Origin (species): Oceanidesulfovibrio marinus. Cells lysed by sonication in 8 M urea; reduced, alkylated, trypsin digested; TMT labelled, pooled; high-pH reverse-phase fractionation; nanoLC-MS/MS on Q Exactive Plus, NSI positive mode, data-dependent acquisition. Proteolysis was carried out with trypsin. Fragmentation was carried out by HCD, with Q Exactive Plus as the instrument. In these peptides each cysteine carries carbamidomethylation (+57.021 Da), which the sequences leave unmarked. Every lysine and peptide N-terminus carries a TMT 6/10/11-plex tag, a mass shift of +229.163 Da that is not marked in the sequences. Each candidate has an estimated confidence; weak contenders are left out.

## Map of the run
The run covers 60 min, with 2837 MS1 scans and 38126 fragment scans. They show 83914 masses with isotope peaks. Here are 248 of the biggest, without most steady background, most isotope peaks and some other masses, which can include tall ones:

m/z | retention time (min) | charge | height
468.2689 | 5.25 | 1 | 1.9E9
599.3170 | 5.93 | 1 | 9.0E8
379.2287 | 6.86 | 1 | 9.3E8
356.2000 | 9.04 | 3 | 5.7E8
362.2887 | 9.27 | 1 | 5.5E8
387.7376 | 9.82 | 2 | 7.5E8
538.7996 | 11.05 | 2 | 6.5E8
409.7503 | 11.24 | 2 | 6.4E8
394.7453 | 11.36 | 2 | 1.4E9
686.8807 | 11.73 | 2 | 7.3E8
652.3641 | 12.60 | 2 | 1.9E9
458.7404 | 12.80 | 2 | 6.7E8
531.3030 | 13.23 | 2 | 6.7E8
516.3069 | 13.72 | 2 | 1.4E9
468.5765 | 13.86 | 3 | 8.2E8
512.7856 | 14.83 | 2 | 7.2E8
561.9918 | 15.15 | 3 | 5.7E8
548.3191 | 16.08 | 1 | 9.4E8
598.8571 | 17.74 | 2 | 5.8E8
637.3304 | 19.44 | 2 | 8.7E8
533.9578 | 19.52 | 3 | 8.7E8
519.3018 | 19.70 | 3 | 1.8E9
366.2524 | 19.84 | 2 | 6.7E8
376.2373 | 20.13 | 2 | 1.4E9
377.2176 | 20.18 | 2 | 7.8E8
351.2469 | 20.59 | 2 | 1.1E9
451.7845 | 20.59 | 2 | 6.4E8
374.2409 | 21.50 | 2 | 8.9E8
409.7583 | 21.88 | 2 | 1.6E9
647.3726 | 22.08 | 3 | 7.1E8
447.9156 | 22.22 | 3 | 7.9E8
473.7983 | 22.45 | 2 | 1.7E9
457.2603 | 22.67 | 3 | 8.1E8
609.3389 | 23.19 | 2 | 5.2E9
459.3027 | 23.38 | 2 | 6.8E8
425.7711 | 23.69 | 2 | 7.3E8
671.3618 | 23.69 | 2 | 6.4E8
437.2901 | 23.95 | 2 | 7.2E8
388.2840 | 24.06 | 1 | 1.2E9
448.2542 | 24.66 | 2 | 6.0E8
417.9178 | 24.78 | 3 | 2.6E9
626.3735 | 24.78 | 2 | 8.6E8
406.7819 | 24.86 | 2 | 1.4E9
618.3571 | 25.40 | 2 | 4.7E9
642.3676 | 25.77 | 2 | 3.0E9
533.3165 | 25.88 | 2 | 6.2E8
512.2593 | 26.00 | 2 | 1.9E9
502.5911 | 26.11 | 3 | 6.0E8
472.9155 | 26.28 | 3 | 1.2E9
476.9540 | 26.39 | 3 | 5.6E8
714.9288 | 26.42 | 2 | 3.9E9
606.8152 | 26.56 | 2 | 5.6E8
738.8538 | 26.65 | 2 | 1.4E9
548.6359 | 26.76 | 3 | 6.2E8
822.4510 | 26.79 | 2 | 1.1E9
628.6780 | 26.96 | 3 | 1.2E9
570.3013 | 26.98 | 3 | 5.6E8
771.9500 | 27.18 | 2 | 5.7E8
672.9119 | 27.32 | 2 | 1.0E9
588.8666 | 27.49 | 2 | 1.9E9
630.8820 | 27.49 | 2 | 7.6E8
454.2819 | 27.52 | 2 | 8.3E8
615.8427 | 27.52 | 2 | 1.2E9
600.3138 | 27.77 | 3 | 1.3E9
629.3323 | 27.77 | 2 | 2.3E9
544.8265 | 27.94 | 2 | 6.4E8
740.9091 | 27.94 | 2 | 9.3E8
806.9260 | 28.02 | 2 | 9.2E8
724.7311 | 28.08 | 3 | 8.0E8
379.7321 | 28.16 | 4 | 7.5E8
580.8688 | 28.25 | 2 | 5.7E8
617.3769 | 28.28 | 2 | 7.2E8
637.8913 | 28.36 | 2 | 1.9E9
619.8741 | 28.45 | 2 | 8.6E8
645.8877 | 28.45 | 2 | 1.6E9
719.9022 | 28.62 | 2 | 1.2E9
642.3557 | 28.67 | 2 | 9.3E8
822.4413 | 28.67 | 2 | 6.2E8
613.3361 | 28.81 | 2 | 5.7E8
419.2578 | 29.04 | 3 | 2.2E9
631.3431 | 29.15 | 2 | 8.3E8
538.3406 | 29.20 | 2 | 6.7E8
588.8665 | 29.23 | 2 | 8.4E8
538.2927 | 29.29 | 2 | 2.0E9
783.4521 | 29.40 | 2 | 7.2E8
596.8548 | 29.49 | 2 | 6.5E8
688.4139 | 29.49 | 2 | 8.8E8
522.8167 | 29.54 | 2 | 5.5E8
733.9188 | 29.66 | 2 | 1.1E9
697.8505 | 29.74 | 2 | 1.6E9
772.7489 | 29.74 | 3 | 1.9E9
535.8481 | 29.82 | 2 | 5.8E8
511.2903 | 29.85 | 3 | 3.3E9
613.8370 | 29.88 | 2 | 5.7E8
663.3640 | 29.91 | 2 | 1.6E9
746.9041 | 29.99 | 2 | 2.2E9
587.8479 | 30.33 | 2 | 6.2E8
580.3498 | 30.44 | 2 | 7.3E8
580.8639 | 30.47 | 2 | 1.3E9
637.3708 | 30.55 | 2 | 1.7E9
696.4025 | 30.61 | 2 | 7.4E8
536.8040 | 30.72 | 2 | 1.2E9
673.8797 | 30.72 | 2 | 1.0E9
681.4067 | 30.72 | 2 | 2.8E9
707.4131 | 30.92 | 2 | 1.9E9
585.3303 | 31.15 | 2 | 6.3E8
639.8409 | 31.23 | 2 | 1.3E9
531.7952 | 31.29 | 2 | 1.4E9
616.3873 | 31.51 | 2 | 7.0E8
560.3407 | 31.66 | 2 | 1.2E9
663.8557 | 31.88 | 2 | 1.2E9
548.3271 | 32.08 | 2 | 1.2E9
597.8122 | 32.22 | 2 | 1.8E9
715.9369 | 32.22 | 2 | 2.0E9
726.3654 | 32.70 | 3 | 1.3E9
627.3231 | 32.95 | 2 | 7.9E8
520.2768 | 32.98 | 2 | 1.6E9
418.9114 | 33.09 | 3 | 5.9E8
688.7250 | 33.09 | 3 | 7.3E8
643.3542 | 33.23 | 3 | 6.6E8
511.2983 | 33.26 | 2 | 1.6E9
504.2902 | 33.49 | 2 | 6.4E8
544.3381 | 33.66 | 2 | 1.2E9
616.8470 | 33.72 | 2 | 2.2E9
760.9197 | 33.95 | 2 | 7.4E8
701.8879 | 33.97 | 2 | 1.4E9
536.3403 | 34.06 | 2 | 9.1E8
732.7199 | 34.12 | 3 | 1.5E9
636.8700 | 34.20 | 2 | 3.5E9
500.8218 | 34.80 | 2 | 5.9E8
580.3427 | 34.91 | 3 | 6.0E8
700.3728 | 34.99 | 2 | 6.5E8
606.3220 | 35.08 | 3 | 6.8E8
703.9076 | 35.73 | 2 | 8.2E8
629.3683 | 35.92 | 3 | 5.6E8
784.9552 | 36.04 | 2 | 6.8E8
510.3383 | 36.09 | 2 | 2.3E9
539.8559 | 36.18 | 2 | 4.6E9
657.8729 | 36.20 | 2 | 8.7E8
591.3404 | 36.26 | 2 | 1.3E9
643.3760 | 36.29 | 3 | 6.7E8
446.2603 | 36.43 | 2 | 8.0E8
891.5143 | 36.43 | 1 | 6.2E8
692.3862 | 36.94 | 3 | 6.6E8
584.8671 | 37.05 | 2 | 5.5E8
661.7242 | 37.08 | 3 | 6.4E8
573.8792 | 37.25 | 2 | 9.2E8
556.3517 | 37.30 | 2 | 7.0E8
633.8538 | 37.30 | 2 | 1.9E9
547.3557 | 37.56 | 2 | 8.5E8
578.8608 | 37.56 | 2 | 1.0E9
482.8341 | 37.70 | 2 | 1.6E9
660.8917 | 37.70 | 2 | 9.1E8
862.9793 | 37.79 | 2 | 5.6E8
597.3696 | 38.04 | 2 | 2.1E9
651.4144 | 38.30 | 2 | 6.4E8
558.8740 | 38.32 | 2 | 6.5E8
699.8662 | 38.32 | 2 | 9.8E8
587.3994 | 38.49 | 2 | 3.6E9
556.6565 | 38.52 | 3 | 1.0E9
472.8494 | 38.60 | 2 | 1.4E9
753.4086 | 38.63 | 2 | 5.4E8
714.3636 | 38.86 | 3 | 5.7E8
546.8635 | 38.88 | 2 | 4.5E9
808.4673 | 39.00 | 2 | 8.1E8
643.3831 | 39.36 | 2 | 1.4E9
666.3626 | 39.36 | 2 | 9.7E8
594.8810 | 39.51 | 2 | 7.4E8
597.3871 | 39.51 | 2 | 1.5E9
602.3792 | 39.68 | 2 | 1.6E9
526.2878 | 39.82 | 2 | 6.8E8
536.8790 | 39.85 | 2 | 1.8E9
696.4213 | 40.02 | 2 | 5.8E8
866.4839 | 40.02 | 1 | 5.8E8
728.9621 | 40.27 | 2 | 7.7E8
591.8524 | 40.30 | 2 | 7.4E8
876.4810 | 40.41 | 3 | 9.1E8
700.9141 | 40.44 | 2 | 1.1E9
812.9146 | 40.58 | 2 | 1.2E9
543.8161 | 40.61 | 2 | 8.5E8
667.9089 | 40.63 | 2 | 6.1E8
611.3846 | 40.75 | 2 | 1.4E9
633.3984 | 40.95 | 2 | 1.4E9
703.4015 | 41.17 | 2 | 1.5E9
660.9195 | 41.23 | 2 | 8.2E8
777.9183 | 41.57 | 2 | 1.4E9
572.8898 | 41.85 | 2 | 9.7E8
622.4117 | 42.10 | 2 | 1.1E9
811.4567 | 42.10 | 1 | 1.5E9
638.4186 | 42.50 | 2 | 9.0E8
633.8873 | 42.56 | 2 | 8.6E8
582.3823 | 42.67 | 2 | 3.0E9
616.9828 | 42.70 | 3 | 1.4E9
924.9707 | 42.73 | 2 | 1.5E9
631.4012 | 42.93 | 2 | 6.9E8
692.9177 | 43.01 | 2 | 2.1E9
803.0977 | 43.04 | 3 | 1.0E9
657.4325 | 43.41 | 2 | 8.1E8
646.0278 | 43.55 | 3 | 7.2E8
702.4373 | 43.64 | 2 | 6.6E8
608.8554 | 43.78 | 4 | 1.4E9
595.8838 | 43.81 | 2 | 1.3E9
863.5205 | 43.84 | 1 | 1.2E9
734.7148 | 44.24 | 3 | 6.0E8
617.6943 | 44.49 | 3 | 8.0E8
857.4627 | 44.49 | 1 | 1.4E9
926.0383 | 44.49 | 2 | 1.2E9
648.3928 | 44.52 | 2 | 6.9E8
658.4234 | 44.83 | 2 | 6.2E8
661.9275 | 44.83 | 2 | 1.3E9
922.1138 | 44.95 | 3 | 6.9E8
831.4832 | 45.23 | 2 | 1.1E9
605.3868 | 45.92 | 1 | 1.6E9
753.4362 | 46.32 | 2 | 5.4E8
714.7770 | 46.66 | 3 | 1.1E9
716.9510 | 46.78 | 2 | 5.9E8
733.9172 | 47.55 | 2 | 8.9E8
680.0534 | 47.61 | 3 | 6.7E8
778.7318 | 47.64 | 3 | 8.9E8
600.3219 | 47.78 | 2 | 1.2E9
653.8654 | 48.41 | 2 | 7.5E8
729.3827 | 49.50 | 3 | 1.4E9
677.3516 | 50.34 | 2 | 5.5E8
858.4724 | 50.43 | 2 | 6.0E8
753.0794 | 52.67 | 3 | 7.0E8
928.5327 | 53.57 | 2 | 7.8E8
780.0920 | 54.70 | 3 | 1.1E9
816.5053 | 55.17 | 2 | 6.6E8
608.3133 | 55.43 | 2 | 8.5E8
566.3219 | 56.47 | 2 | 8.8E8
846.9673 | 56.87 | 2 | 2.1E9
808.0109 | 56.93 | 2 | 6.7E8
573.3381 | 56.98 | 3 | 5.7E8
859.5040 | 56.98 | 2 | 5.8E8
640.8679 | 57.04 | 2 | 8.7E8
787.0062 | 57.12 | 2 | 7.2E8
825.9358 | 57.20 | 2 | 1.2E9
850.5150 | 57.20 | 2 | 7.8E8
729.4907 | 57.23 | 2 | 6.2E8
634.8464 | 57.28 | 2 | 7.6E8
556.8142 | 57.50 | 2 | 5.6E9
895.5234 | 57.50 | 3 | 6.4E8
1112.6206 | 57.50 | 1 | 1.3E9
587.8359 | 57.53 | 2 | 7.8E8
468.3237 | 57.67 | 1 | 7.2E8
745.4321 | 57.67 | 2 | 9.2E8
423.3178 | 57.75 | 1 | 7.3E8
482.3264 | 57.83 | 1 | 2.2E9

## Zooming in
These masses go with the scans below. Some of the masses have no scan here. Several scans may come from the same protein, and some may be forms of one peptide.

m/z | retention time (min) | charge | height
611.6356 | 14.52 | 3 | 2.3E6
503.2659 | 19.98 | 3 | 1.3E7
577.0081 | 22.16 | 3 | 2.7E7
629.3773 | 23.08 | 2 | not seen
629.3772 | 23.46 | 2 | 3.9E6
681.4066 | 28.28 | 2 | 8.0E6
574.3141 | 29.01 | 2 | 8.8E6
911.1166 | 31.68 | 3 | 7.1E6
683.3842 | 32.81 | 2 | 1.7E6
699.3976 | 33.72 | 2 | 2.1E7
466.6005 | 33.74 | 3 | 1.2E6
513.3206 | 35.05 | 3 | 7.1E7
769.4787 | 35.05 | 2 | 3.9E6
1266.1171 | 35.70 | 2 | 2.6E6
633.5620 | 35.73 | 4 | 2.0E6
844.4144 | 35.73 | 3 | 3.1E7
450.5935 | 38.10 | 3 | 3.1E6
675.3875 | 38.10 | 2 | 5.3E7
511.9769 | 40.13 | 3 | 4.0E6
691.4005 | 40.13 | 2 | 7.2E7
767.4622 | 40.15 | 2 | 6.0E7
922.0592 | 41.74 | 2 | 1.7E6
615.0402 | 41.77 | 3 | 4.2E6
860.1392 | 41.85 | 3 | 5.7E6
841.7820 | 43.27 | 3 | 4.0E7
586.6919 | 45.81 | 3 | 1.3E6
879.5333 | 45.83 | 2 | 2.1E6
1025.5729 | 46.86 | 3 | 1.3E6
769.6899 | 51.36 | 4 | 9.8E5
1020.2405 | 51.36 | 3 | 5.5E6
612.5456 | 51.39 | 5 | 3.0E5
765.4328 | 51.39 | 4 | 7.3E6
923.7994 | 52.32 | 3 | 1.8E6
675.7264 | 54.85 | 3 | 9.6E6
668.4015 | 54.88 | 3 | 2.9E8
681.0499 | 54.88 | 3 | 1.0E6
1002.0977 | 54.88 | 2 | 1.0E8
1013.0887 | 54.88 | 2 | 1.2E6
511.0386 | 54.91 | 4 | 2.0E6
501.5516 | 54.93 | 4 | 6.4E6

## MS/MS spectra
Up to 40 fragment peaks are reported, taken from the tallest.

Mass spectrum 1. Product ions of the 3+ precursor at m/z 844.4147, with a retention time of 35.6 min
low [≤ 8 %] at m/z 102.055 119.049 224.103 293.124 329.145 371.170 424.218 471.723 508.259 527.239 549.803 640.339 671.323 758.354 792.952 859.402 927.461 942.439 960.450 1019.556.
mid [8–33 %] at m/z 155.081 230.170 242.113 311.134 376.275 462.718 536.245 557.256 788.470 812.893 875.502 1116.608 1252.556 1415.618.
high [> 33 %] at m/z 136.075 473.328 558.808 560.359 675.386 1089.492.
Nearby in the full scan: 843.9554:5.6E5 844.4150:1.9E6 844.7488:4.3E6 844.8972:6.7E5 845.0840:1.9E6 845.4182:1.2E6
Peaks accounted for:
m/z 102.055: imm E
m/z 136.075: imm Y
m/z 155.081: int PG
m/z 224.103: int PGS-H2O
m/z 230.170: whole tag
m/z 242.113: int PGS
m/z 329.145: int PGSS
m/z 376.275: y1
m/z 473.328: y2
m/z 508.259: b2
m/z 549.803: y9-H2O++
m/z 557.256: int PGSSID
m/z 558.808: y9++
m/z 560.359: y3
m/z 640.339: y10++
m/z 671.323: b3
m/z 675.386: y4
m/z 758.354: b4
m/z 788.470: y5
m/z 859.402: b5
m/z 875.502: y6
m/z 942.439: b6-H2O
m/z 960.450: b6
m/z 1019.556: y8
m/z 1089.492: b7
m/z 1116.608: y9
m/z 1252.556: b8
m/z 1415.618: b9
Best match: YDYSTTEYYPGSSIDSPK
Estimated confidence: 99%
Other possibilities: none in contention

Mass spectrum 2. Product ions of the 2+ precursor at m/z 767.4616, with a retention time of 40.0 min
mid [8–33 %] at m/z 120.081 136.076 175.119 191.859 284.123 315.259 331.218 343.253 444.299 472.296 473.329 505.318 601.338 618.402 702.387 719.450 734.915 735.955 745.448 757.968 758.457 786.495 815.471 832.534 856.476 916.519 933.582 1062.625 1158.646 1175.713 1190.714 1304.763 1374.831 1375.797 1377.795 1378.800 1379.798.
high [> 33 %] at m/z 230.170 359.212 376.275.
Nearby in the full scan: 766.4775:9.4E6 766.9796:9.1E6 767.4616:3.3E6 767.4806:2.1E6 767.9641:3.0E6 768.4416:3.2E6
Peaks accounted for:
m/z 230.170: whole tag
m/z 331.218: a1
m/z 359.212: b1
m/z 376.275: y1
m/z 444.299: a2
m/z 472.296: b2
m/z 505.318: y2
m/z 601.338: b3
m/z 618.402: y3
m/z 702.387: b4
m/z 719.450: y4
m/z 758.457: prec-H2O++
m/z 815.471: b5
m/z 832.534: y5
m/z 916.519: b6
m/z 933.582: y6
m/z 1062.625: y7
m/z 1158.646: b8
m/z 1175.713: y8
Best match: EIETLTLEK
Estimated confidence: 99%
Other possibilities: none in contention

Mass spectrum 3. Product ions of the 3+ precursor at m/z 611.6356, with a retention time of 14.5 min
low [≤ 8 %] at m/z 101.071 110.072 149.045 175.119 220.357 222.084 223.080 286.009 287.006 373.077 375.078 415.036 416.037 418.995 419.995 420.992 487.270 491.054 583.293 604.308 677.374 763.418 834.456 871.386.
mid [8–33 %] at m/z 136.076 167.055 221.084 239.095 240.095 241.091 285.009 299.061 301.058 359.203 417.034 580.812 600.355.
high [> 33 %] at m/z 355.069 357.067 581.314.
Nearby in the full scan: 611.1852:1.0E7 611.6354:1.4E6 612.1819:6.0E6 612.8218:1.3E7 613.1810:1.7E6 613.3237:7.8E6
Peaks accounted for:
m/z 101.071: imm Q
m/z 110.072: imm H
m/z 136.076: imm Y
m/z 175.119: y1
m/z 359.203: y3
m/z 487.270: b3
m/z 583.293: y5
m/z 600.355: b4
m/z 763.418: b5
m/z 834.456: b6
m/z 871.386: y7
Best match: AGELYAQCQSHPSR
Estimated confidence: 90%
Other possibilities: none in contention

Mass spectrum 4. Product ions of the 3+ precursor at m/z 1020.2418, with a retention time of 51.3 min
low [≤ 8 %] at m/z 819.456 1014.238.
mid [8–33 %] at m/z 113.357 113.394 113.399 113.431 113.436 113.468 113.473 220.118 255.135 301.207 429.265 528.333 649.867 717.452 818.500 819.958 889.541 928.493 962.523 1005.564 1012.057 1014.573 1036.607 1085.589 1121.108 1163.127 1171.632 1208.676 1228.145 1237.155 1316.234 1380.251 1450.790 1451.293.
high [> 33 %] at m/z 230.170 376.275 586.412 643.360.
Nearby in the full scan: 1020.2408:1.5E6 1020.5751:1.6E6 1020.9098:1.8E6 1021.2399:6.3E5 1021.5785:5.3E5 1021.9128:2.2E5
Peaks accounted for:
m/z 230.170: whole tag
m/z 301.207: b1
m/z 376.275: y1
m/z 429.265: b3
m/z 528.333: b4
m/z 586.412: y3
m/z 643.360: b5
m/z 649.867: b11++
m/z 717.452: y4
m/z 818.500: y5
m/z 819.456: b14++
m/z 819.958: b14++ M+1
m/z 889.541: y6
m/z 928.493: b8
m/z 962.523: b17++
m/z 1012.057: b18++
m/z 1014.238: prec-H2O+++
m/z 1014.573: prec-H2O+++ M+1
m/z 1036.607: y7
m/z 1085.589: b19++
m/z 1121.108: b20++
m/z 1163.127: b21-NH3++
m/z 1171.632: b21++
m/z 1208.676: y20++
m/z 1228.145: b22-H2O++
m/z 1237.155: b22++
Best match: AGAVDGVEITRPIETNAVFATMPLK
Estimated confidence: 99%
Other possibilities: none in contention

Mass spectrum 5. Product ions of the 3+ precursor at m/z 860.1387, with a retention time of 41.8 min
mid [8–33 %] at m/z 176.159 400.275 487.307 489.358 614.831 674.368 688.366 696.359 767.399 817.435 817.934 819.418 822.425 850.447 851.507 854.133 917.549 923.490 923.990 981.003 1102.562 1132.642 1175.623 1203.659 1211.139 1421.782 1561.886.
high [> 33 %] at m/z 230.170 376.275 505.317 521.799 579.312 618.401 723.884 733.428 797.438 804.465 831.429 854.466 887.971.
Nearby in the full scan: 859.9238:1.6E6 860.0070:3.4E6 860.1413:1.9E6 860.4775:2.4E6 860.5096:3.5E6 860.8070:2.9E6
Peaks accounted for:
m/z 230.170: whole tag
m/z 376.275: y1
m/z 487.307: y2-H2O
m/z 505.317: y2
m/z 521.799: b5++
m/z 579.312: b6++
m/z 614.831: b7++
m/z 618.401: y3
m/z 688.366: b8++
m/z 723.884: b9++
m/z 733.428: y4
m/z 767.399: b10++
m/z 804.465: y5
m/z 822.425: b11-H2O++
m/z 831.429: b11++
m/z 854.133: prec-H2O+++
m/z 854.466: prec-NH3+++
m/z 887.971: b12++
m/z 917.549: y6
m/z 923.490: b13++
m/z 923.990: b13++ M+1
m/z 981.003: b14++
m/z 1132.642: y8
m/z 1421.782: y11
Best match: PNEKDDAFASQIADLEK
Estimated confidence: 99%
Other possibilities: none in contention

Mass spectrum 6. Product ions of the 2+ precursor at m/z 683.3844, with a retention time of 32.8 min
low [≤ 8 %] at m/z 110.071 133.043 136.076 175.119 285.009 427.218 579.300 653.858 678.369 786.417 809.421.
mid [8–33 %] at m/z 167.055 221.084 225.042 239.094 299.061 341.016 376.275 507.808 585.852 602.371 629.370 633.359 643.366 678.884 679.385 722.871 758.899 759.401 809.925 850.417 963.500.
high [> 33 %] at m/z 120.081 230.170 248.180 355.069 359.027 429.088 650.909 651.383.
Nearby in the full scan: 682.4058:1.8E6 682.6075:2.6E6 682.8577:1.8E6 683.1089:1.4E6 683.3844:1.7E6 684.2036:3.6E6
Peaks accounted for:
m/z 230.170: whole tag
m/z 376.275: y1
m/z 651.383: prec-CH4SO++
Best match: M(+15.99)WLAENK
Estimated confidence: 60%
Other possibilities: something else (40%)

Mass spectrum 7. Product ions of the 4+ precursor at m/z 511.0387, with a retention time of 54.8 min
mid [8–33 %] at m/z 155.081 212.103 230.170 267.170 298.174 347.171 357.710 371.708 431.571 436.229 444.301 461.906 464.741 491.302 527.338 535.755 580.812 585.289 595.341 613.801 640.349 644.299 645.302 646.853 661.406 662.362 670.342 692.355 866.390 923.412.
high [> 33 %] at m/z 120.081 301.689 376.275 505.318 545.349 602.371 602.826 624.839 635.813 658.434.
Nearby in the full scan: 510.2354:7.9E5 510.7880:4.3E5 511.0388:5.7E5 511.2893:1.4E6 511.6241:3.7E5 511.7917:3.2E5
Peaks accounted for:
m/z 120.081: imm F
m/z 230.170: whole tag
m/z 298.174: int TVP
m/z 301.689: y3++
m/z 376.275: y1
m/z 444.301: b2
m/z 505.318: y2
m/z 527.338: b3-H2O
m/z 535.755: y7++
m/z 545.349: b3
m/z 585.289: y8++
m/z 602.371: y3
m/z 635.813: y9++
m/z 658.434: b4
m/z 692.355: y10++
Best match: ITTLITVPEGFPEK with a calcium ion in place of two protons (+37.947 Da); the site is not settled
Estimated confidence: 90%
Other possibilities: none in contention

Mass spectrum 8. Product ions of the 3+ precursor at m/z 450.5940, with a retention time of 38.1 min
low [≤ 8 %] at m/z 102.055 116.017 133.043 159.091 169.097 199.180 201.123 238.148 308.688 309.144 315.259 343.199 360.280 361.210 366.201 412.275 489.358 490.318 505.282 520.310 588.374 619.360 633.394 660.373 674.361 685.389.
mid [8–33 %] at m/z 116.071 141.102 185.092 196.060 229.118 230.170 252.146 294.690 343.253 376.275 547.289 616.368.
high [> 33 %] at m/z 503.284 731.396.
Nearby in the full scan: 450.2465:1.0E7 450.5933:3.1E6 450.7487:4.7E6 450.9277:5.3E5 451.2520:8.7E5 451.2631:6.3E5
Peaks accounted for:
m/z 102.055: imm E
m/z 159.091: imm W
m/z 230.170: whole tag
m/z 361.210: b1
m/z 376.275: y1
m/z 490.318: y2
m/z 547.289: b2
m/z 619.360: y3
m/z 660.373: b3
Best match: MWLAENK
Estimated confidence: 90%
Other possibilities: none in contention

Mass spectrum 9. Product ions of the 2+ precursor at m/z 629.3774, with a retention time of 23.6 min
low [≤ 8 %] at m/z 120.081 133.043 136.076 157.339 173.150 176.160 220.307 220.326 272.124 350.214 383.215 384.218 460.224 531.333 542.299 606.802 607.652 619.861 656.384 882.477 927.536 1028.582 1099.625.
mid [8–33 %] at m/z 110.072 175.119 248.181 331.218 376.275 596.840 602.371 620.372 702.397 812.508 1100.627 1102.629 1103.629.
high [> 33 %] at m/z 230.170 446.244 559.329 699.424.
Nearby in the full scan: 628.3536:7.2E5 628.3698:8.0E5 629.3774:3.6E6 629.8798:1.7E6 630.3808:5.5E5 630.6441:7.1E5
Peaks accounted for:
m/z 230.170: whole tag
m/z 331.218: b1
m/z 350.214: y4++
m/z 376.275: y1
m/z 446.244: b2
m/z 531.333: a3
m/z 559.329: b3
m/z 602.371: y3
m/z 620.372: prec-H2O++
m/z 656.384: b4
m/z 699.424: y4
m/z 812.508: y5
m/z 882.477: b6
m/z 927.536: y6
Best match: TDLPPEK
Estimated confidence: 98%
Other possibilities: none in contention

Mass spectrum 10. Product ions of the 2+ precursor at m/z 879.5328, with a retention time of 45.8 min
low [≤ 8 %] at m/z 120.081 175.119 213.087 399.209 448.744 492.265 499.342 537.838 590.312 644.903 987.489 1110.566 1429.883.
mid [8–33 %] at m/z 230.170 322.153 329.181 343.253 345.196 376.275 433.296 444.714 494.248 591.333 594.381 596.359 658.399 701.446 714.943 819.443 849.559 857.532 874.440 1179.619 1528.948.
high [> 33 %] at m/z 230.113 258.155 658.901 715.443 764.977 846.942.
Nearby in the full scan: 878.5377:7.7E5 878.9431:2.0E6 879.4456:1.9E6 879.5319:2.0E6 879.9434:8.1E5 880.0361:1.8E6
Peaks accounted for:
m/z 213.087: y2-NH3
m/z 230.113: y2
m/z 230.170: whole tag
m/z 329.181: y3
m/z 537.838: b5++
m/z 594.381: b6++
m/z 658.901: b7++
m/z 715.443: b8++
m/z 764.977: b9++
m/z 849.559: b3
m/z 1429.883: b8
m/z 1528.948: b9
Best match: YKVPQLEIVPN
Estimated confidence: 99%
Other possibilities: none in contention

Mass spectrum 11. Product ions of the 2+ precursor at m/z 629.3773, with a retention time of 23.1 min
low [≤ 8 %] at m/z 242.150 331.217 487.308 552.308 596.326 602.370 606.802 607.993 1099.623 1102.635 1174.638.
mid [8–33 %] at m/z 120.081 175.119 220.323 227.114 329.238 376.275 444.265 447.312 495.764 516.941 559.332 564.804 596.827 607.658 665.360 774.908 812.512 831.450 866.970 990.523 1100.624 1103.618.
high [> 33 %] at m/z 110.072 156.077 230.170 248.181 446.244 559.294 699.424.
The same precursor as scan 9. Recurring here: that scan's b1, b2, b3, y1, y3, y4 and y5.
Peaks accounted for:
m/z 230.170: whole tag
m/z 331.217: b1
m/z 376.275: y1
m/z 446.244: b2
m/z 487.308: y2-H2O
m/z 559.332: b3
m/z 602.370: y3
m/z 699.424: y4
m/z 812.512: y5
Best match: TDLPPEK
Estimated confidence: 99%
Other possibilities: none in contention

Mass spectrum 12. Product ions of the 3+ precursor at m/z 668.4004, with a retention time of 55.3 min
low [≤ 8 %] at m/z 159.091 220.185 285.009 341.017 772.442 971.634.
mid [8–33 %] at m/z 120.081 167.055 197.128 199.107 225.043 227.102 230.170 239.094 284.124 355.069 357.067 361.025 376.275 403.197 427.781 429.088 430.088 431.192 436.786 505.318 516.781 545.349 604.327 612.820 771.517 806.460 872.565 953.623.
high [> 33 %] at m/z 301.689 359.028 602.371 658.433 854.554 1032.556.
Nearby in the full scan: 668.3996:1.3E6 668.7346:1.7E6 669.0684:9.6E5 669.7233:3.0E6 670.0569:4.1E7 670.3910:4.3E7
Against scan 7, the neutral mass is about 37.95 Da lighter. Recurring here: scan 7's b3, b4, y1, y2, y3 and y3++. Shifted by that mass, divided by the ion's charge: that scan's y7++ to 516.781.
Peaks accounted for:
m/z 120.081: imm F
m/z 197.128: int VP
m/z 199.107: int PE-CO
m/z 227.102: int PE
m/z 230.170: whole tag
m/z 284.124: int PEG
m/z 301.689: y3++
m/z 376.275: y1
m/z 431.192: int PEGF
m/z 505.318: y2
m/z 516.781: y7++
m/z 545.349: b3
m/z 602.371: y3
m/z 658.433: b4
m/z 771.517: b5
m/z 806.460: y5
m/z 854.554: b6-H2O
m/z 872.565: b6
m/z 953.623: b7-H2O
m/z 971.634: b7
m/z 1032.556: y7
Best match: ITTLITVPEGFPEK
Estimated confidence: 99%
Other possibilities: none in contention

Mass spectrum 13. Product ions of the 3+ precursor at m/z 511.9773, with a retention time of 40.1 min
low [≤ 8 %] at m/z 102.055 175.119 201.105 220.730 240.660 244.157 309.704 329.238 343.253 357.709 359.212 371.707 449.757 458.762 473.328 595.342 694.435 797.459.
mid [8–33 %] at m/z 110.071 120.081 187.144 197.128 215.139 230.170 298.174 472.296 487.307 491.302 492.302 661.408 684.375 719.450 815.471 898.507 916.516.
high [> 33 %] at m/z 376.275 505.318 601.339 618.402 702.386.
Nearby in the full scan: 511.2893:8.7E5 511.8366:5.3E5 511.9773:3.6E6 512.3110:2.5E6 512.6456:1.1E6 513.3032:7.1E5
The same neutral mass as scan 2, in a different charge state and at about the same time. Shared peaks include that scan's b3, b4, b5, b6, y1, y2, y3 and y4.
Peaks accounted for:
m/z 102.055: imm E
m/z 187.144: int TL-CO
m/z 197.128: int TL-H2O
m/z 215.139: int TL
m/z 230.170: whole tag
m/z 244.157: y2-H2O++
m/z 309.704: y3++
m/z 359.212: b1
m/z 376.275: y1
m/z 472.296: b2
m/z 487.307: y2-H2O
m/z 505.318: y2
m/z 601.339: b3
m/z 618.402: y3
m/z 684.375: b4-H2O
m/z 702.386: b4
m/z 719.450: y4
m/z 797.459: b5-H2O
m/z 815.471: b5
m/z 898.507: b6-H2O
m/z 916.516: b6
Best match: EIETLTLEK
Estimated confidence: 99%
Other possibilities: none in contention

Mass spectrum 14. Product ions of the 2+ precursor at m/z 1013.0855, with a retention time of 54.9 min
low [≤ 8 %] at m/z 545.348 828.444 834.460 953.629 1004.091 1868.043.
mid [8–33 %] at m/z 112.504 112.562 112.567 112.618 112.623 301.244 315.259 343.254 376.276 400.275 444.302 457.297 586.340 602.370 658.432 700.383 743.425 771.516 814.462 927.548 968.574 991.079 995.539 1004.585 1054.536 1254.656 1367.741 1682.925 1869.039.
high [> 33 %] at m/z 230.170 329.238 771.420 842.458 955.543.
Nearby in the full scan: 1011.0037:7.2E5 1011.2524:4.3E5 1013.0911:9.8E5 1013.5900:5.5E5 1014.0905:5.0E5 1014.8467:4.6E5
Compared with scan 12, the neutral mass is about 21.98 Da heavier. Shared peaks include that scan's b3, b4, b5 and y1. Shifted by that mass: that scan's y5 to 828.444, y7 to 1054.536.
Peaks accounted for:
m/z 230.170: whole tag
m/z 315.259: a1
m/z 343.254: b1
m/z 376.276: y1
m/z 444.302: b2
m/z 545.348: b3
m/z 658.432: b4
m/z 771.420: y4
m/z 771.516: b5
m/z 828.444: y5
m/z 953.629: b7-H2O
m/z 1004.091: prec-H2O++
m/z 1004.585: prec-H2O++ M+1
m/z 1054.536: y7
m/z 1254.656: y9
m/z 1367.741: y10
m/z 1682.925: y13
Best match: ITTLITVPEGFPEK with a sodium ion in place of a proton (+21.982 Da); the site is not settled
Estimated confidence: 90%
Other possibilities: none in contention

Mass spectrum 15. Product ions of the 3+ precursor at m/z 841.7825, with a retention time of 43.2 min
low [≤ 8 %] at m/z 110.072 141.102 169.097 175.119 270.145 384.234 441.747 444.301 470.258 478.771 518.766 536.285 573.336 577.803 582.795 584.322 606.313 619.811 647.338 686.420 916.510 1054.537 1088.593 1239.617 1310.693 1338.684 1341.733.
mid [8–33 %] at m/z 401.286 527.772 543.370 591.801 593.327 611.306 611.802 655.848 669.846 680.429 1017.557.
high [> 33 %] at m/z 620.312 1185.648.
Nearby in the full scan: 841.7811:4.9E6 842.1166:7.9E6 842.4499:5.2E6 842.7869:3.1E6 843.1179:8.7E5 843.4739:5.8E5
Peaks accounted for:
m/z 110.072: imm H
m/z 141.102: int PA-CO
m/z 169.097: int PA
m/z 175.119: y1
m/z 270.145: int PAT
m/z 384.234: b5++
m/z 401.286: y3
m/z 441.747: b6++
m/z 444.301: b2
m/z 470.258: b7++
m/z 518.766: b8-H2O++
m/z 527.772: b8++
m/z 536.285: y10-NH3++
m/z 543.370: b3
m/z 573.336: y5
m/z 582.795: b9-H2O++
m/z 584.322: y11-H2O++
m/z 591.801: b9++
m/z 593.327: y11++
m/z 611.306: b10-H2O++
m/z 611.802: b10-NH3++
m/z 620.312: b10++
m/z 669.846: b11++
m/z 680.429: b4
m/z 686.420: y6
m/z 916.510: y8
m/z 1017.557: y9
m/z 1054.537: b8
m/z 1088.593: y10
m/z 1185.648: y11
m/z 1239.617: b10
m/z 1310.693: a11
m/z 1338.684: b11
m/z 1341.733: y13
Best match: TLVHSDGDQGVPATTELGDLIR
Estimated confidence: 99%
Other possibilities: none in contention

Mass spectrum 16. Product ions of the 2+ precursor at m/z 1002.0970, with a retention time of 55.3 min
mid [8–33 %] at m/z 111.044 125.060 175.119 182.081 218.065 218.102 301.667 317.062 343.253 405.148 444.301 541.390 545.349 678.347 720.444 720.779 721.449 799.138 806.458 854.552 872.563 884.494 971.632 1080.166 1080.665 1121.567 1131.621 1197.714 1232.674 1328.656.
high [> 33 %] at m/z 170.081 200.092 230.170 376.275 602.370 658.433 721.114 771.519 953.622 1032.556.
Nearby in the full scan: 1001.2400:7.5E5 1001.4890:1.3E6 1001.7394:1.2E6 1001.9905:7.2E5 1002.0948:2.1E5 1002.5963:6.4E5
The same neutral mass as scan 12, at another charge and at about the same time. Recurring here: that scan's b4, b5, b6, b7, y1, y3, y5 and y7.
Peaks accounted for:
m/z 230.170: whole tag
m/z 343.253: b1
m/z 376.275: y1
m/z 444.301: b2
m/z 545.349: b3
m/z 602.370: y3
m/z 658.433: b4
m/z 771.519: b5
m/z 806.458: y5
m/z 854.552: b6-H2O
m/z 872.563: b6
m/z 953.622: b7-H2O
m/z 971.632: b7
m/z 1032.556: y7
m/z 1131.621: y8
m/z 1232.674: y9
Best match: ITTLITVPEGFPEK
Estimated confidence: 99%
Other possibilities: none in contention

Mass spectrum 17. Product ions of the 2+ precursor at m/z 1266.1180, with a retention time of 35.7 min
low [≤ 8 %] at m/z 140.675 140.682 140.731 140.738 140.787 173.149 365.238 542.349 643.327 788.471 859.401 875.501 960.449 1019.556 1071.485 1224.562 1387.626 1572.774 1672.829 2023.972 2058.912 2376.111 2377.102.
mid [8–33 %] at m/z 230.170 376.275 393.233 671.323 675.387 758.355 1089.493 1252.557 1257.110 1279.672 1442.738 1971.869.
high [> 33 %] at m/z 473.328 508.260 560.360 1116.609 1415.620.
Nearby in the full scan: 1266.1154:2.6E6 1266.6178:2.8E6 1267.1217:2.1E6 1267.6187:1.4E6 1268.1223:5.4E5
Same neutral mass as scan 1, in a different charge state and at about the same time. The peaks in common include that scan's y1, y2, y3, y4, y5, y6, y8 and y9.
Peaks accounted for:
m/z 230.170: whole tag
m/z 365.238: a1
m/z 376.275: y1
m/z 393.233: b1
m/z 473.328: y2
m/z 508.260: b2
m/z 542.349: y3-H2O
m/z 560.360: y3
m/z 643.327: a3
m/z 671.323: b3
m/z 675.387: y4
m/z 758.355: b4
m/z 788.471: y5
m/z 859.401: b5
m/z 875.501: y6
m/z 960.449: b6
m/z 1019.556: y8
m/z 1071.485: b7-H2O
m/z 1089.493: b7
m/z 1116.609: y9
m/z 1224.562: a8
m/z 1252.557: b8
m/z 1257.110: prec-H2O++
m/z 1279.672: y10
m/z 1387.626: a9
m/z 1415.620: b9
m/z 1442.738: y11
m/z 1672.829: y13
m/z 1971.869: b15
m/z 2023.972: y16
m/z 2058.912: b16
Best match: YDYSTTEYYPGSSIDSPK
Estimated confidence: 99%
Other possibilities: none in contention

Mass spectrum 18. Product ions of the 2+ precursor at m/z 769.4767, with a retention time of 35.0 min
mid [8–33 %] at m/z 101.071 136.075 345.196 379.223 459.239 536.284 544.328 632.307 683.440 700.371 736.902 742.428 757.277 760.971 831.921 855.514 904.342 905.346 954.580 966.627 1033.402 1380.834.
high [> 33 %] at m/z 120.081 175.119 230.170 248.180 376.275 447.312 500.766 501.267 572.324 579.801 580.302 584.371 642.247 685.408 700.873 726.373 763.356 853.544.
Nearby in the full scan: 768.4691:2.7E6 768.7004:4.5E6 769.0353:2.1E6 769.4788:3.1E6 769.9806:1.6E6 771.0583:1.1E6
Peaks accounted for:
m/z 230.170: whole tag
m/z 345.196: b1
m/z 376.275: y1
m/z 447.312: y2
m/z 459.239: b2
m/z 544.328: a3
m/z 572.324: b3
m/z 584.371: y3
m/z 683.440: y4
m/z 685.408: b4
m/z 742.428: b5
m/z 853.544: y6
m/z 855.514: b6
m/z 954.580: b7
m/z 966.627: y7
Best match: DNIIGIVHAK
Estimated confidence: 99%
Other possibilities: none in contention

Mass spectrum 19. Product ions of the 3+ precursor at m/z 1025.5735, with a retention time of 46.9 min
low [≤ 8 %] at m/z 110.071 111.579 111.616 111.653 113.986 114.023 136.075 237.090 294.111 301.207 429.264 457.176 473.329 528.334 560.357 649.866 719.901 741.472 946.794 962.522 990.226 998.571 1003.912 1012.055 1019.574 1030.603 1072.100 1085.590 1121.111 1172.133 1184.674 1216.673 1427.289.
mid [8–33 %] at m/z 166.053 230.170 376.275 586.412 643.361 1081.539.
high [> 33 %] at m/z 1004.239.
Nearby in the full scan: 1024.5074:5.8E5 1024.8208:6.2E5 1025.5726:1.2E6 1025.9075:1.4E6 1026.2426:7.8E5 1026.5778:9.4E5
Against scan 4, this peptide measures about 16.00 Da heavier. The peaks in common include that scan's b5, b11++, b17++, b18++, b19++, b20++, y1 and y3. Moved by the same mass, divided by the ion's charge: that scan's y20++ to 1216.673.
Peaks accounted for:
m/z 230.170: whole tag
m/z 301.207: b1
m/z 376.275: y1
m/z 429.264: b3
m/z 528.334: b4
m/z 586.412: y3
m/z 643.361: b5
m/z 649.866: b11++
m/z 962.522: b17++
m/z 1004.239: prec-CH4SO+++
m/z 1012.055: b18++
m/z 1019.574: prec-H2O+++
m/z 1085.590: b19++
m/z 1121.111: b20++
m/z 1184.674: y20-CH4SO++
m/z 1216.673: y20++
Best match: AGAVDGVEITRPIETNAVFATM(+15.99)PLK
Estimated confidence: 90%
Other possibilities: none in contention

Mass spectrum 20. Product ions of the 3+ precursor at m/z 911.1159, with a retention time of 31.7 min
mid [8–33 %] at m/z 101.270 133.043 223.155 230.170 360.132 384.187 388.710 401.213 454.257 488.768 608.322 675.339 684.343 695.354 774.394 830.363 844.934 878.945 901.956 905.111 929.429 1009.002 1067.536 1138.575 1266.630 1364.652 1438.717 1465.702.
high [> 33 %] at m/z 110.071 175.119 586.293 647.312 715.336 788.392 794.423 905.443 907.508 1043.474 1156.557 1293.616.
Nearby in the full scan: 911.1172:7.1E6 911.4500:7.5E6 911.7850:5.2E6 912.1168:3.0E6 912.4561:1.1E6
Peaks accounted for:
m/z 110.071: imm H
m/z 133.043: imm C(cam)
m/z 175.119: y1
m/z 230.170: whole tag
m/z 360.132: int CAQ
m/z 384.187: y3-NH3
m/z 401.213: y3
m/z 586.293: y6
m/z 608.322: b3
m/z 647.312: y12++
m/z 695.354: b4
m/z 715.336: y7
m/z 788.392: b12++
m/z 794.423: b5
m/z 830.363: y8
m/z 844.934: b13++
m/z 901.956: b14++
m/z 905.111: prec-H2O+++
m/z 905.443: prec-NH3+++
m/z 907.508: b6
m/z 929.429: y9
m/z 1009.002: b16++
m/z 1043.474: y10
m/z 1067.536: b7
m/z 1138.575: b8
m/z 1156.557: y11
m/z 1266.630: b9
m/z 1293.616: y12
m/z 1364.652: y13
m/z 1438.717: b11
m/z 1465.702: y14
Best match: SYQSVICAQTAHINVDEGGAPER
Estimated confidence: 99%
Other possibilities: none in contention

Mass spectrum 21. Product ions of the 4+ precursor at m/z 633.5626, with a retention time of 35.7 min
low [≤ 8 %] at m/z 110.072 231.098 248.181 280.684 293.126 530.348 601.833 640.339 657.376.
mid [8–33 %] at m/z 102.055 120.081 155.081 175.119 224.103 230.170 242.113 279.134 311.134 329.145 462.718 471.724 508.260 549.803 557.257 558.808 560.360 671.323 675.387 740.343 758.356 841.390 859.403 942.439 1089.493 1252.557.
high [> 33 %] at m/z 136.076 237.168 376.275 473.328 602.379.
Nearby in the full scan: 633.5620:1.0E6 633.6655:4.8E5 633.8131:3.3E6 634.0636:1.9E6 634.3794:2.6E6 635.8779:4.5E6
The same neutral mass as scan 17, in a different charge state and at about the same time. The peaks in common include that scan's b4, b5, b7, b8, y1, y2, y3 and y4.
Peaks accounted for:
m/z 102.055: imm E
m/z 136.076: imm Y
m/z 155.081: int PG
m/z 224.103: int PGS-H2O
m/z 230.170: whole tag
m/z 231.098: int TE
m/z 237.168: y2++
m/z 242.113: int PGS
m/z 280.684: y3++
m/z 329.145: int PGSS
m/z 376.275: y1
m/z 473.328: y2
m/z 508.260: b2
m/z 549.803: y9-H2O++
m/z 557.257: int PGSSID
m/z 558.808: y9++
m/z 560.360: y3
m/z 640.339: y10++
m/z 657.376: y4-H2O
m/z 671.323: b3
m/z 675.387: y4
m/z 740.343: b4-H2O
m/z 758.356: b4
m/z 841.390: b5-H2O
m/z 859.403: b5
m/z 942.439: b6-H2O
m/z 1089.493: b7
m/z 1252.557: b8
Best match: YDYSTTEYYPGSSIDSPK
Estimated confidence: 99%
Other possibilities: none in contention

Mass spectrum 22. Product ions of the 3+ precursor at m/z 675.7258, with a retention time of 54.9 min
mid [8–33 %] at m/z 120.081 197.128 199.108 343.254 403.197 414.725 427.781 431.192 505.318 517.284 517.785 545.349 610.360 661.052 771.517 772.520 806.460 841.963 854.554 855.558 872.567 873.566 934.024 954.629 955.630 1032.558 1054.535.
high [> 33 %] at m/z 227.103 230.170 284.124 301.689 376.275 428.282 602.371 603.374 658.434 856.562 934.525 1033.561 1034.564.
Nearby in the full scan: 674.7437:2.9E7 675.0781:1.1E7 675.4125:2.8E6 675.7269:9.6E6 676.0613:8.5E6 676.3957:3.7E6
The same neutral mass as scan 14, in a different charge state and at about the same time. A modification may sit on another residue here, which would move the fragments between the two sites. Shared peaks include scan 14's b1, b3, b4, b5, y1 and y7.
Peaks accounted for:
m/z 120.081: imm F
m/z 230.170: whole tag
m/z 301.689: y3++
m/z 343.254: b1
m/z 376.275: y1
m/z 431.192: int GFPE
m/z 505.318: y2
m/z 545.349: b3
m/z 602.371: y3
m/z 658.434: b4
m/z 771.517: b5
m/z 806.460: y5
m/z 841.963: y13++
m/z 854.554: b6-H2O
m/z 872.567: b6
m/z 1054.535: y7
Best match: ITTLITVPEGFPEK with a sodium ion in place of a proton (+21.982 Da); the site is not settled
Estimated confidence: 90%
Other possibilities: none in contention

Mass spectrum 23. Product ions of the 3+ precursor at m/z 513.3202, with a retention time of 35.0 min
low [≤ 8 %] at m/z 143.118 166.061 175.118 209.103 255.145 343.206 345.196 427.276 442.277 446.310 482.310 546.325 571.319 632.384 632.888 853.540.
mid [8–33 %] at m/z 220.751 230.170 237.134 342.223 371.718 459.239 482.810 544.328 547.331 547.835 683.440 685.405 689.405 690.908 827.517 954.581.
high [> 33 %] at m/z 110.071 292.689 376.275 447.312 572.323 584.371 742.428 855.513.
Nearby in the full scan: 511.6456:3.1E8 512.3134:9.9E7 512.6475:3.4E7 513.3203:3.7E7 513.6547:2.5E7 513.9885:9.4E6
The same neutral mass as scan 18, in a different charge state and at about the same time. Recurring here: that scan's b5, b6, b7, y1, y2, y3, y4 and y6.
Peaks accounted for:
m/z 110.071: imm H
m/z 209.103: int HA
m/z 230.170: whole tag
m/z 237.134: int VH
m/z 292.689: y3++
m/z 342.223: y4++
m/z 345.196: b1
m/z 376.275: y1
m/z 427.276: y6++
m/z 447.312: y2
m/z 459.239: b2
m/z 544.328: a3
m/z 546.325: b8++
m/z 572.323: b3
m/z 584.371: y3
m/z 683.440: y4
m/z 685.405: b4
m/z 742.428: b5
m/z 827.517: a6
m/z 853.540: y6
m/z 855.513: b6
m/z 954.581: b7
Best match: DNIIGIVHAK
Estimated confidence: 99%
Other possibilities: none in contention

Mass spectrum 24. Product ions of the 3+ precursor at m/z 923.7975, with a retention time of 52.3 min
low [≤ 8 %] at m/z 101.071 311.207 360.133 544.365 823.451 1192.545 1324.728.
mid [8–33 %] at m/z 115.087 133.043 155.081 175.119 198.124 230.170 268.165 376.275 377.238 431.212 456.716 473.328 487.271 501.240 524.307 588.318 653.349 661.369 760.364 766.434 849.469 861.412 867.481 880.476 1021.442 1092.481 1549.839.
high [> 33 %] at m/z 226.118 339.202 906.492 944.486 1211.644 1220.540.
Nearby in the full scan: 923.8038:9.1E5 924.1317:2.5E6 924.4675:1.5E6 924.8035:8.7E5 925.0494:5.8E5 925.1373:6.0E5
Peaks accounted for:
m/z 101.071: imm Q
m/z 133.043: imm C(cam)
m/z 155.081: int PG
m/z 175.119: y1
m/z 198.124: int QP-CO
m/z 226.118: int QP
m/z 230.170: whole tag
m/z 268.165: int LPG
m/z 339.202: int PQL
m/z 360.133: int CAQ
m/z 487.271: b3
m/z 588.318: b4
m/z 661.369: y5
m/z 760.364: b6
m/z 861.412: b7
m/z 944.486: y8
m/z 1021.442: b8
m/z 1092.481: b9
m/z 1192.545: a10
m/z 1211.644: y11
m/z 1220.540: b10
m/z 1324.728: y12
m/z 1549.839: y14
Best match: DAATGDTCAQPQLPGIPADILMER
Estimated confidence: 99%
Other possibilities: none in contention

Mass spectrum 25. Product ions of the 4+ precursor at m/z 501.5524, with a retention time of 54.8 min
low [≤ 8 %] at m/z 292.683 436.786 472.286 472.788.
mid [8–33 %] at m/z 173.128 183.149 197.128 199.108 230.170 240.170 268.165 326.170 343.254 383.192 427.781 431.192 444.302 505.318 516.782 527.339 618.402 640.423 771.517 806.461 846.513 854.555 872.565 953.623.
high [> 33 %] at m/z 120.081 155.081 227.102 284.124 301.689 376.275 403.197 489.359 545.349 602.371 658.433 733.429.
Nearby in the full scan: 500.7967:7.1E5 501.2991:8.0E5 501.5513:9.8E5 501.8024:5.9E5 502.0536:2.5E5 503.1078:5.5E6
The same neutral mass as scan 16, at another charge. The peaks in common include scan 16's b2, b3, b4, b5, b6, y1, y3 and y5.
Peaks accounted for:
m/z 120.081: imm F
m/z 197.128: int VP
m/z 199.108: int PE-CO
m/z 227.102: int PE
m/z 230.170: whole tag
m/z 284.124: int PEG
m/z 292.683: y3-H2O++
m/z 301.689: y3++
m/z 326.170: int VPE
m/z 343.254: b1
m/z 376.275: y1
m/z 383.192: int VPEG
m/z 431.192: int PEGF
m/z 444.302: b2
m/z 505.318: y2
m/z 516.782: y7++
m/z 527.339: b3-H2O
m/z 545.349: b3
m/z 602.371: y3
m/z 640.423: b4-H2O
m/z 658.433: b4
m/z 771.517: b5
m/z 806.461: y5
m/z 854.555: b6-H2O
m/z 872.565: b6
m/z 953.623: b7-H2O
Best match: ITTLITVPEGFPEK
Estimated confidence: 99%
Other possibilities: none in contention

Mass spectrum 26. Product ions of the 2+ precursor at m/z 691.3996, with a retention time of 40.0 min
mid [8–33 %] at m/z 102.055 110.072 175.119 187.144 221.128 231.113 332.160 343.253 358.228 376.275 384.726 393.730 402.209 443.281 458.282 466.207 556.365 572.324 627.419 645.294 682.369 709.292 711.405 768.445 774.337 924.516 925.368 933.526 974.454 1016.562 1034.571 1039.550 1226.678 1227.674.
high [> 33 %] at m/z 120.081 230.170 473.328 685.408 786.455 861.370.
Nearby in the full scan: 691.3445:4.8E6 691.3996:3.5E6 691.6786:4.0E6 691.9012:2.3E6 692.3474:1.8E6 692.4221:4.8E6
Peaks accounted for:
m/z 120.081: imm F
m/z 230.170: whole tag
m/z 343.253: b1
m/z 376.275: y1
m/z 458.282: b2
m/z 572.324: b3
m/z 711.405: y4
m/z 924.516: y6
m/z 1039.550: y7
Best match: IDNVGFMK
Estimated confidence: 99%
Other possibilities: none in contention
Likely co-fragmented peptide: VNIETFTISENESGM(+15.99)R (3+), giving y1 175.119, b2 443.281, y4 466.207, b3 556.365, b4 685.408, y6 709.292, b5 786.455, y8 925.368, b6 933.526, b7 1034.571

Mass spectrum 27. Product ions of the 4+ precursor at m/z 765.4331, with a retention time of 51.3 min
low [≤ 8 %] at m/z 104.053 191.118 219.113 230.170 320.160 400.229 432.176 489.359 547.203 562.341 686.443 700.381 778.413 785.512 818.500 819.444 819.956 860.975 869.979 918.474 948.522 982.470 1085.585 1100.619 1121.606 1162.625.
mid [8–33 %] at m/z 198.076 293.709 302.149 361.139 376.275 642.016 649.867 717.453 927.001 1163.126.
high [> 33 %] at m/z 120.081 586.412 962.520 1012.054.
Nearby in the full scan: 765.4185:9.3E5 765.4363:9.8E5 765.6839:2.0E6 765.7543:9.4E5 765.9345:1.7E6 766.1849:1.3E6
The same neutral mass as scan 4, at another charge and at about the same time. Shared peaks include scan 4's b11++, b17++, b18++, b19++, y1, y3, y4 and y5.
Peaks accounted for:
m/z 104.053: imm M
m/z 120.081: imm F
m/z 191.118: int FA-CO
m/z 219.113: int FA
m/z 230.170: whole tag
m/z 293.709: y3++
m/z 302.149: int FAT-H2O
m/z 320.160: int FAT
m/z 376.275: y1
m/z 489.359: y2
m/z 586.412: y3
m/z 649.867: b11++
m/z 700.381: b6
m/z 717.453: y4
m/z 818.500: y5
m/z 860.975: b15-H2O++
m/z 869.979: b15++
m/z 927.001: b16++
m/z 962.520: b17++
m/z 1012.054: b18++
m/z 1085.585: b19++
m/z 1162.625: b21-H2O++
m/z 1163.126: b21-NH3++
Best match: AGAVDGVEITRPIETNAVFATMPLK
Estimated confidence: 99%
Other possibilities: none in contention

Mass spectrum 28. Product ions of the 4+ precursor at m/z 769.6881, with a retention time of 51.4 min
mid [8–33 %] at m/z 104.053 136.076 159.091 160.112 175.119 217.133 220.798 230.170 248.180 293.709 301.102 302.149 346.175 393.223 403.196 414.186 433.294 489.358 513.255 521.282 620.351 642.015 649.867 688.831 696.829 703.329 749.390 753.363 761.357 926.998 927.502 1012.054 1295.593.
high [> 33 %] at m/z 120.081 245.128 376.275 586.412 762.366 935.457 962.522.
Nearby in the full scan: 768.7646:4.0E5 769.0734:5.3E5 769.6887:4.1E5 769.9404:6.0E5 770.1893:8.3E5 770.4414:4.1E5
Peaks accounted for:
m/z 104.053: imm M
m/z 120.081: imm F
m/z 230.170: whole tag
m/z 293.709: y3++
m/z 376.275: y1
m/z 489.358: y2
m/z 586.412: y3
m/z 649.867: b11++
m/z 926.998: b16++
m/z 927.502: b16++ M+1
m/z 962.522: b17++
m/z 1012.054: b18++
Best match: AGAVDGVEITRPIETNAVFATM(+15.99)PLK via the M+1 peak
Estimated confidence: 80%
Other possibilities: something else (20%)

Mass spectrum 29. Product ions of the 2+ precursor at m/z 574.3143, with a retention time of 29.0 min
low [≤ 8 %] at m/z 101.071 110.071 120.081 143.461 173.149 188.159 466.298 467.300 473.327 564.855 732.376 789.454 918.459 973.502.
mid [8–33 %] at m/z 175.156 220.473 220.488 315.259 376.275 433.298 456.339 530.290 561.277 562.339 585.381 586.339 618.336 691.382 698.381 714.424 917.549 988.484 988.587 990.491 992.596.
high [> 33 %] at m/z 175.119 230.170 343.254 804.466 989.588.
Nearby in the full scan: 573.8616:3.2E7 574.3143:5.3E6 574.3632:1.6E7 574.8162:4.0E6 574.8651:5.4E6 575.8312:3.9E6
Peaks accounted for:
m/z 101.071: imm Q
m/z 120.081: imm F
m/z 175.119: y1
m/z 230.170: whole tag
m/z 530.290: b2
m/z 618.336: y5
m/z 698.381: b4
m/z 732.376: y6
m/z 973.502: b6
Best match: WNPAFQR
Estimated confidence: 70%
Other possibilities: something else (30%)

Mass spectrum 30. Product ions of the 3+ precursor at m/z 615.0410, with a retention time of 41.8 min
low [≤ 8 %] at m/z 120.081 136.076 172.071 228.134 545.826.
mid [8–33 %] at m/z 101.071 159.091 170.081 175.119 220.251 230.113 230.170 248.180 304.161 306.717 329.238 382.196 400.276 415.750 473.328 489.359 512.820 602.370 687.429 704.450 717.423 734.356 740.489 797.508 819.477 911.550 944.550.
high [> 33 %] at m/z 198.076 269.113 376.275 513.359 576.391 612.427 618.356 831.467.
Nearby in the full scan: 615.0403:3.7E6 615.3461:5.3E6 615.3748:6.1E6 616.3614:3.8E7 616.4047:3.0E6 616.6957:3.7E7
Peaks accounted for:
m/z 101.071: imm Q
m/z 172.071: int GN
m/z 228.134: int VQ
m/z 230.170: whole tag
m/z 329.238: b1
m/z 376.275: y1
m/z 400.276: b2
m/z 489.359: y2
m/z 513.359: b3
m/z 576.391: y3
m/z 612.427: b4
m/z 687.429: y4-NH3
m/z 704.450: y4
m/z 740.489: b5
m/z 797.508: b6
m/z 819.477: y5
m/z 911.550: b7
Best match: VALVQGNIDQSLK
Estimated confidence: 99%
Other possibilities: none in contention

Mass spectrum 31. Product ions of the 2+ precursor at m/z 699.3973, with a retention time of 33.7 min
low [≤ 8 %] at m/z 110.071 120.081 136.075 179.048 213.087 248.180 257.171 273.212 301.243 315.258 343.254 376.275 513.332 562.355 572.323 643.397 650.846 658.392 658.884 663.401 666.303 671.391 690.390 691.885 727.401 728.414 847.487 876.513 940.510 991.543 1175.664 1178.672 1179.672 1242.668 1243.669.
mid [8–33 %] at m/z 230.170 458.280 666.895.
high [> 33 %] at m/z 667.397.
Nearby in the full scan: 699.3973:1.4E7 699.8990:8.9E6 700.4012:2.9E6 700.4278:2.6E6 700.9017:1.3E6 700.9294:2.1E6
Against scan 26, this peptide measures about 16.00 Da heavier. Shared peaks include scan 26's b1, b2, b3 and y1. Moved by the same mass: that scan's y4 to 727.401, y6 to 940.510.
Peaks accounted for:
m/z 120.081: imm F
m/z 230.170: whole tag
m/z 315.258: a1
m/z 343.254: b1
m/z 376.275: y1
m/z 458.280: b2
m/z 572.323: b3
m/z 643.397: a4
m/z 663.401: y4-CH4SO
m/z 667.397: prec-CH4SO++
m/z 671.391: b4
m/z 690.390: prec-H2O++
m/z 727.401: y4
m/z 728.414: b5
m/z 876.513: y6-CH4SO
m/z 940.510: y6
m/z 991.543: y7-CH4SO
Best match: IDNVGFM(+15.99)K
Estimated confidence: 99%
Other possibilities: none in contention

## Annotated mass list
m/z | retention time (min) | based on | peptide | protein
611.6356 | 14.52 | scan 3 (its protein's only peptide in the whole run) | AGELYAQCQSHPSR | Flavodoxin family protein (A0ABX6NCJ3) (rests on one peptide)
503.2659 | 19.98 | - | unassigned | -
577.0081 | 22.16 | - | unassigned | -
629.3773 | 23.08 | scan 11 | TDLPPEK | Osmotically inducible protein OsmC (A0A6P1ZK12)
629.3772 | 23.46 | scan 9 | TDLPPEK | Osmotically inducible protein OsmC (A0A6P1ZK12)
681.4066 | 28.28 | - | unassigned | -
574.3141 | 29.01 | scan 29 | WNPAFQR (uncertain) | lnt, if the peptide is right
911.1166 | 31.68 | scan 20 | SYQSVICAQTAHINVDEGGAPER | Threonine aldolase (A0A6P1ZE43)
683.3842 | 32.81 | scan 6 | M(+15.99)WLAENK (uncertain) | DKNYY family protein (A0ABX6NBP6), if the peptide is right
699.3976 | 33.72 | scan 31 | IDNVGFM(+15.99)K | DKNYY family protein (A0ABX6NBP6)
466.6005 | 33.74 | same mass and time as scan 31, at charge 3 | IDNVGFM(+15.99)K | DKNYY family protein (A0ABX6NBP6)
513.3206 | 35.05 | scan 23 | DNIIGIVHAK | HlyC/CorC family transporter (A0A6P1ZA33)
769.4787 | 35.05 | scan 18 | DNIIGIVHAK | HlyC/CorC family transporter (A0A6P1ZA33)
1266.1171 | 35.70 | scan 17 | YDYSTTEYYPGSSIDSPK | DKNYY family protein (A0ABX6NBP6)
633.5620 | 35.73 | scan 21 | YDYSTTEYYPGSSIDSPK | DKNYY family protein (A0ABX6NBP6)
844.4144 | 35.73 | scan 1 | YDYSTTEYYPGSSIDSPK | DKNYY family protein (A0ABX6NBP6)
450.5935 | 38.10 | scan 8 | MWLAENK | DKNYY family protein (A0ABX6NBP6)
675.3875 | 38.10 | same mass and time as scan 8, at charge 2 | MWLAENK | DKNYY family protein (A0ABX6NBP6)
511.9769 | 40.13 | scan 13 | EIETLTLEK | Uncharacterized protein (A0A6P1ZKB7)
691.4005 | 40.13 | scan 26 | IDNVGFMK | DKNYY family protein (A0ABX6NBP6)
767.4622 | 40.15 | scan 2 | EIETLTLEK | Uncharacterized protein (A0A6P1ZKB7)
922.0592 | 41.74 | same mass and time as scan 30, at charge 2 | VALVQGNIDQSLK | lnt
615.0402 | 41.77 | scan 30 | VALVQGNIDQSLK | lnt
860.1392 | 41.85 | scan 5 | PNEKDDAFASQIADLEK | Uncharacterized protein (A0A6P1ZKB7)
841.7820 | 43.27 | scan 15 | TLVHSDGDQGVPATTELGDLIR | HlyC/CorC family transporter (A0A6P1ZA33)
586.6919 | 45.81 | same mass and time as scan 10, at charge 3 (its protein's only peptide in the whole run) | YKVPQLEIVPN | CSN1S1 of Bos taurus, a contaminant (rests on one peptide)
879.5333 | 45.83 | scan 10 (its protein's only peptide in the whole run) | YKVPQLEIVPN | CSN1S1 of Bos taurus, a contaminant (rests on one peptide)
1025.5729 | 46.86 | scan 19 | AGAVDGVEITRPIETNAVFATM(+15.99)PLK | Threonine aldolase (A0A6P1ZE43)
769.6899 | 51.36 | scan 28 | AGAVDGVEITRPIETNAVFATM(+15.99)PLK via the M+1 peak (uncertain) | Threonine aldolase (A0A6P1ZE43), if the peptide is right
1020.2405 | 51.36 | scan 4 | AGAVDGVEITRPIETNAVFATMPLK | Threonine aldolase (A0A6P1ZE43)
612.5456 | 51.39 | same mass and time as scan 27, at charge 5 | AGAVDGVEITRPIETNAVFATMPLK | Threonine aldolase (A0A6P1ZE43)
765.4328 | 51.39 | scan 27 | AGAVDGVEITRPIETNAVFATMPLK | Threonine aldolase (A0A6P1ZE43)
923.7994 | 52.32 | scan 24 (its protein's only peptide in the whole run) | DAATGDTCAQPQLPGIPADILMER | DUF1045 domain-containing protein (A0ABX6NCH8) (rests on one peptide)
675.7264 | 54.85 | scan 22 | ITTLITVPEGFPEK and a sodium ion in place of a proton (+21.982 Da), position not fixed by the fragments | Osmotically inducible protein OsmC (A0A6P1ZK12)
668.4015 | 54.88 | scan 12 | ITTLITVPEGFPEK | Osmotically inducible protein OsmC (A0A6P1ZK12)
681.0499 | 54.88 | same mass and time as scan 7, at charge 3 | ITTLITVPEGFPEK with a calcium ion in place of two protons (+37.947 Da); the site is not settled | Osmotically inducible protein OsmC (A0A6P1ZK12)
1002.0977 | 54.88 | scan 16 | ITTLITVPEGFPEK | Osmotically inducible protein OsmC (A0A6P1ZK12)
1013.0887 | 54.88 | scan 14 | ITTLITVPEGFPEK with a sodium ion in place of a proton (+21.982 Da); the site is not settled | Osmotically inducible protein OsmC (A0A6P1ZK12)
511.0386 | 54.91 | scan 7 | ITTLITVPEGFPEK and a calcium ion in place of two protons (+37.947 Da), position not fixed by the fragments | Osmotically inducible protein OsmC (A0A6P1ZK12)
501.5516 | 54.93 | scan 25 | ITTLITVPEGFPEK | Osmotically inducible protein OsmC (A0A6P1ZK12)

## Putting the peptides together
- Scans 1, 8, 17, 21, 26 and 31: 3 peptides of DKNYY family protein (E8L03_03295, A0ABX6NBP6). These scans cover residues 40-47, 107-124 and 189-195 of its 315 residues. Scan 6 may belong here too.
- Scans 2, 5 and 13: 2 peptides of Uncharacterized protein (DQK91_00210, A0A6P1ZKB7). These scans cover residues 3-28 of its 96 residues.
- Scans 4, 19, 20 and 27: 2 peptides of Threonine aldolase (DQK91_20705, A0A6P1ZE43). These scans cover residues 74-96 and 270-294 of its 341 residues. Scan 28 may belong here too.
- Scans 7, 9, 11, 12, 14, 16, 22 and 25: 2 peptides of Osmotically inducible protein OsmC (DQK91_04520, A0A6P1ZK12). These scans cover residues 25-31 and 88-101 of its 131 residues.
- Scans 15, 18 and 23: 2 peptides of HlyC/CorC family transporter (DQK91_20820, A0A6P1ZA33). These scans cover residues 99-108 and 113-134 of its 287 residues.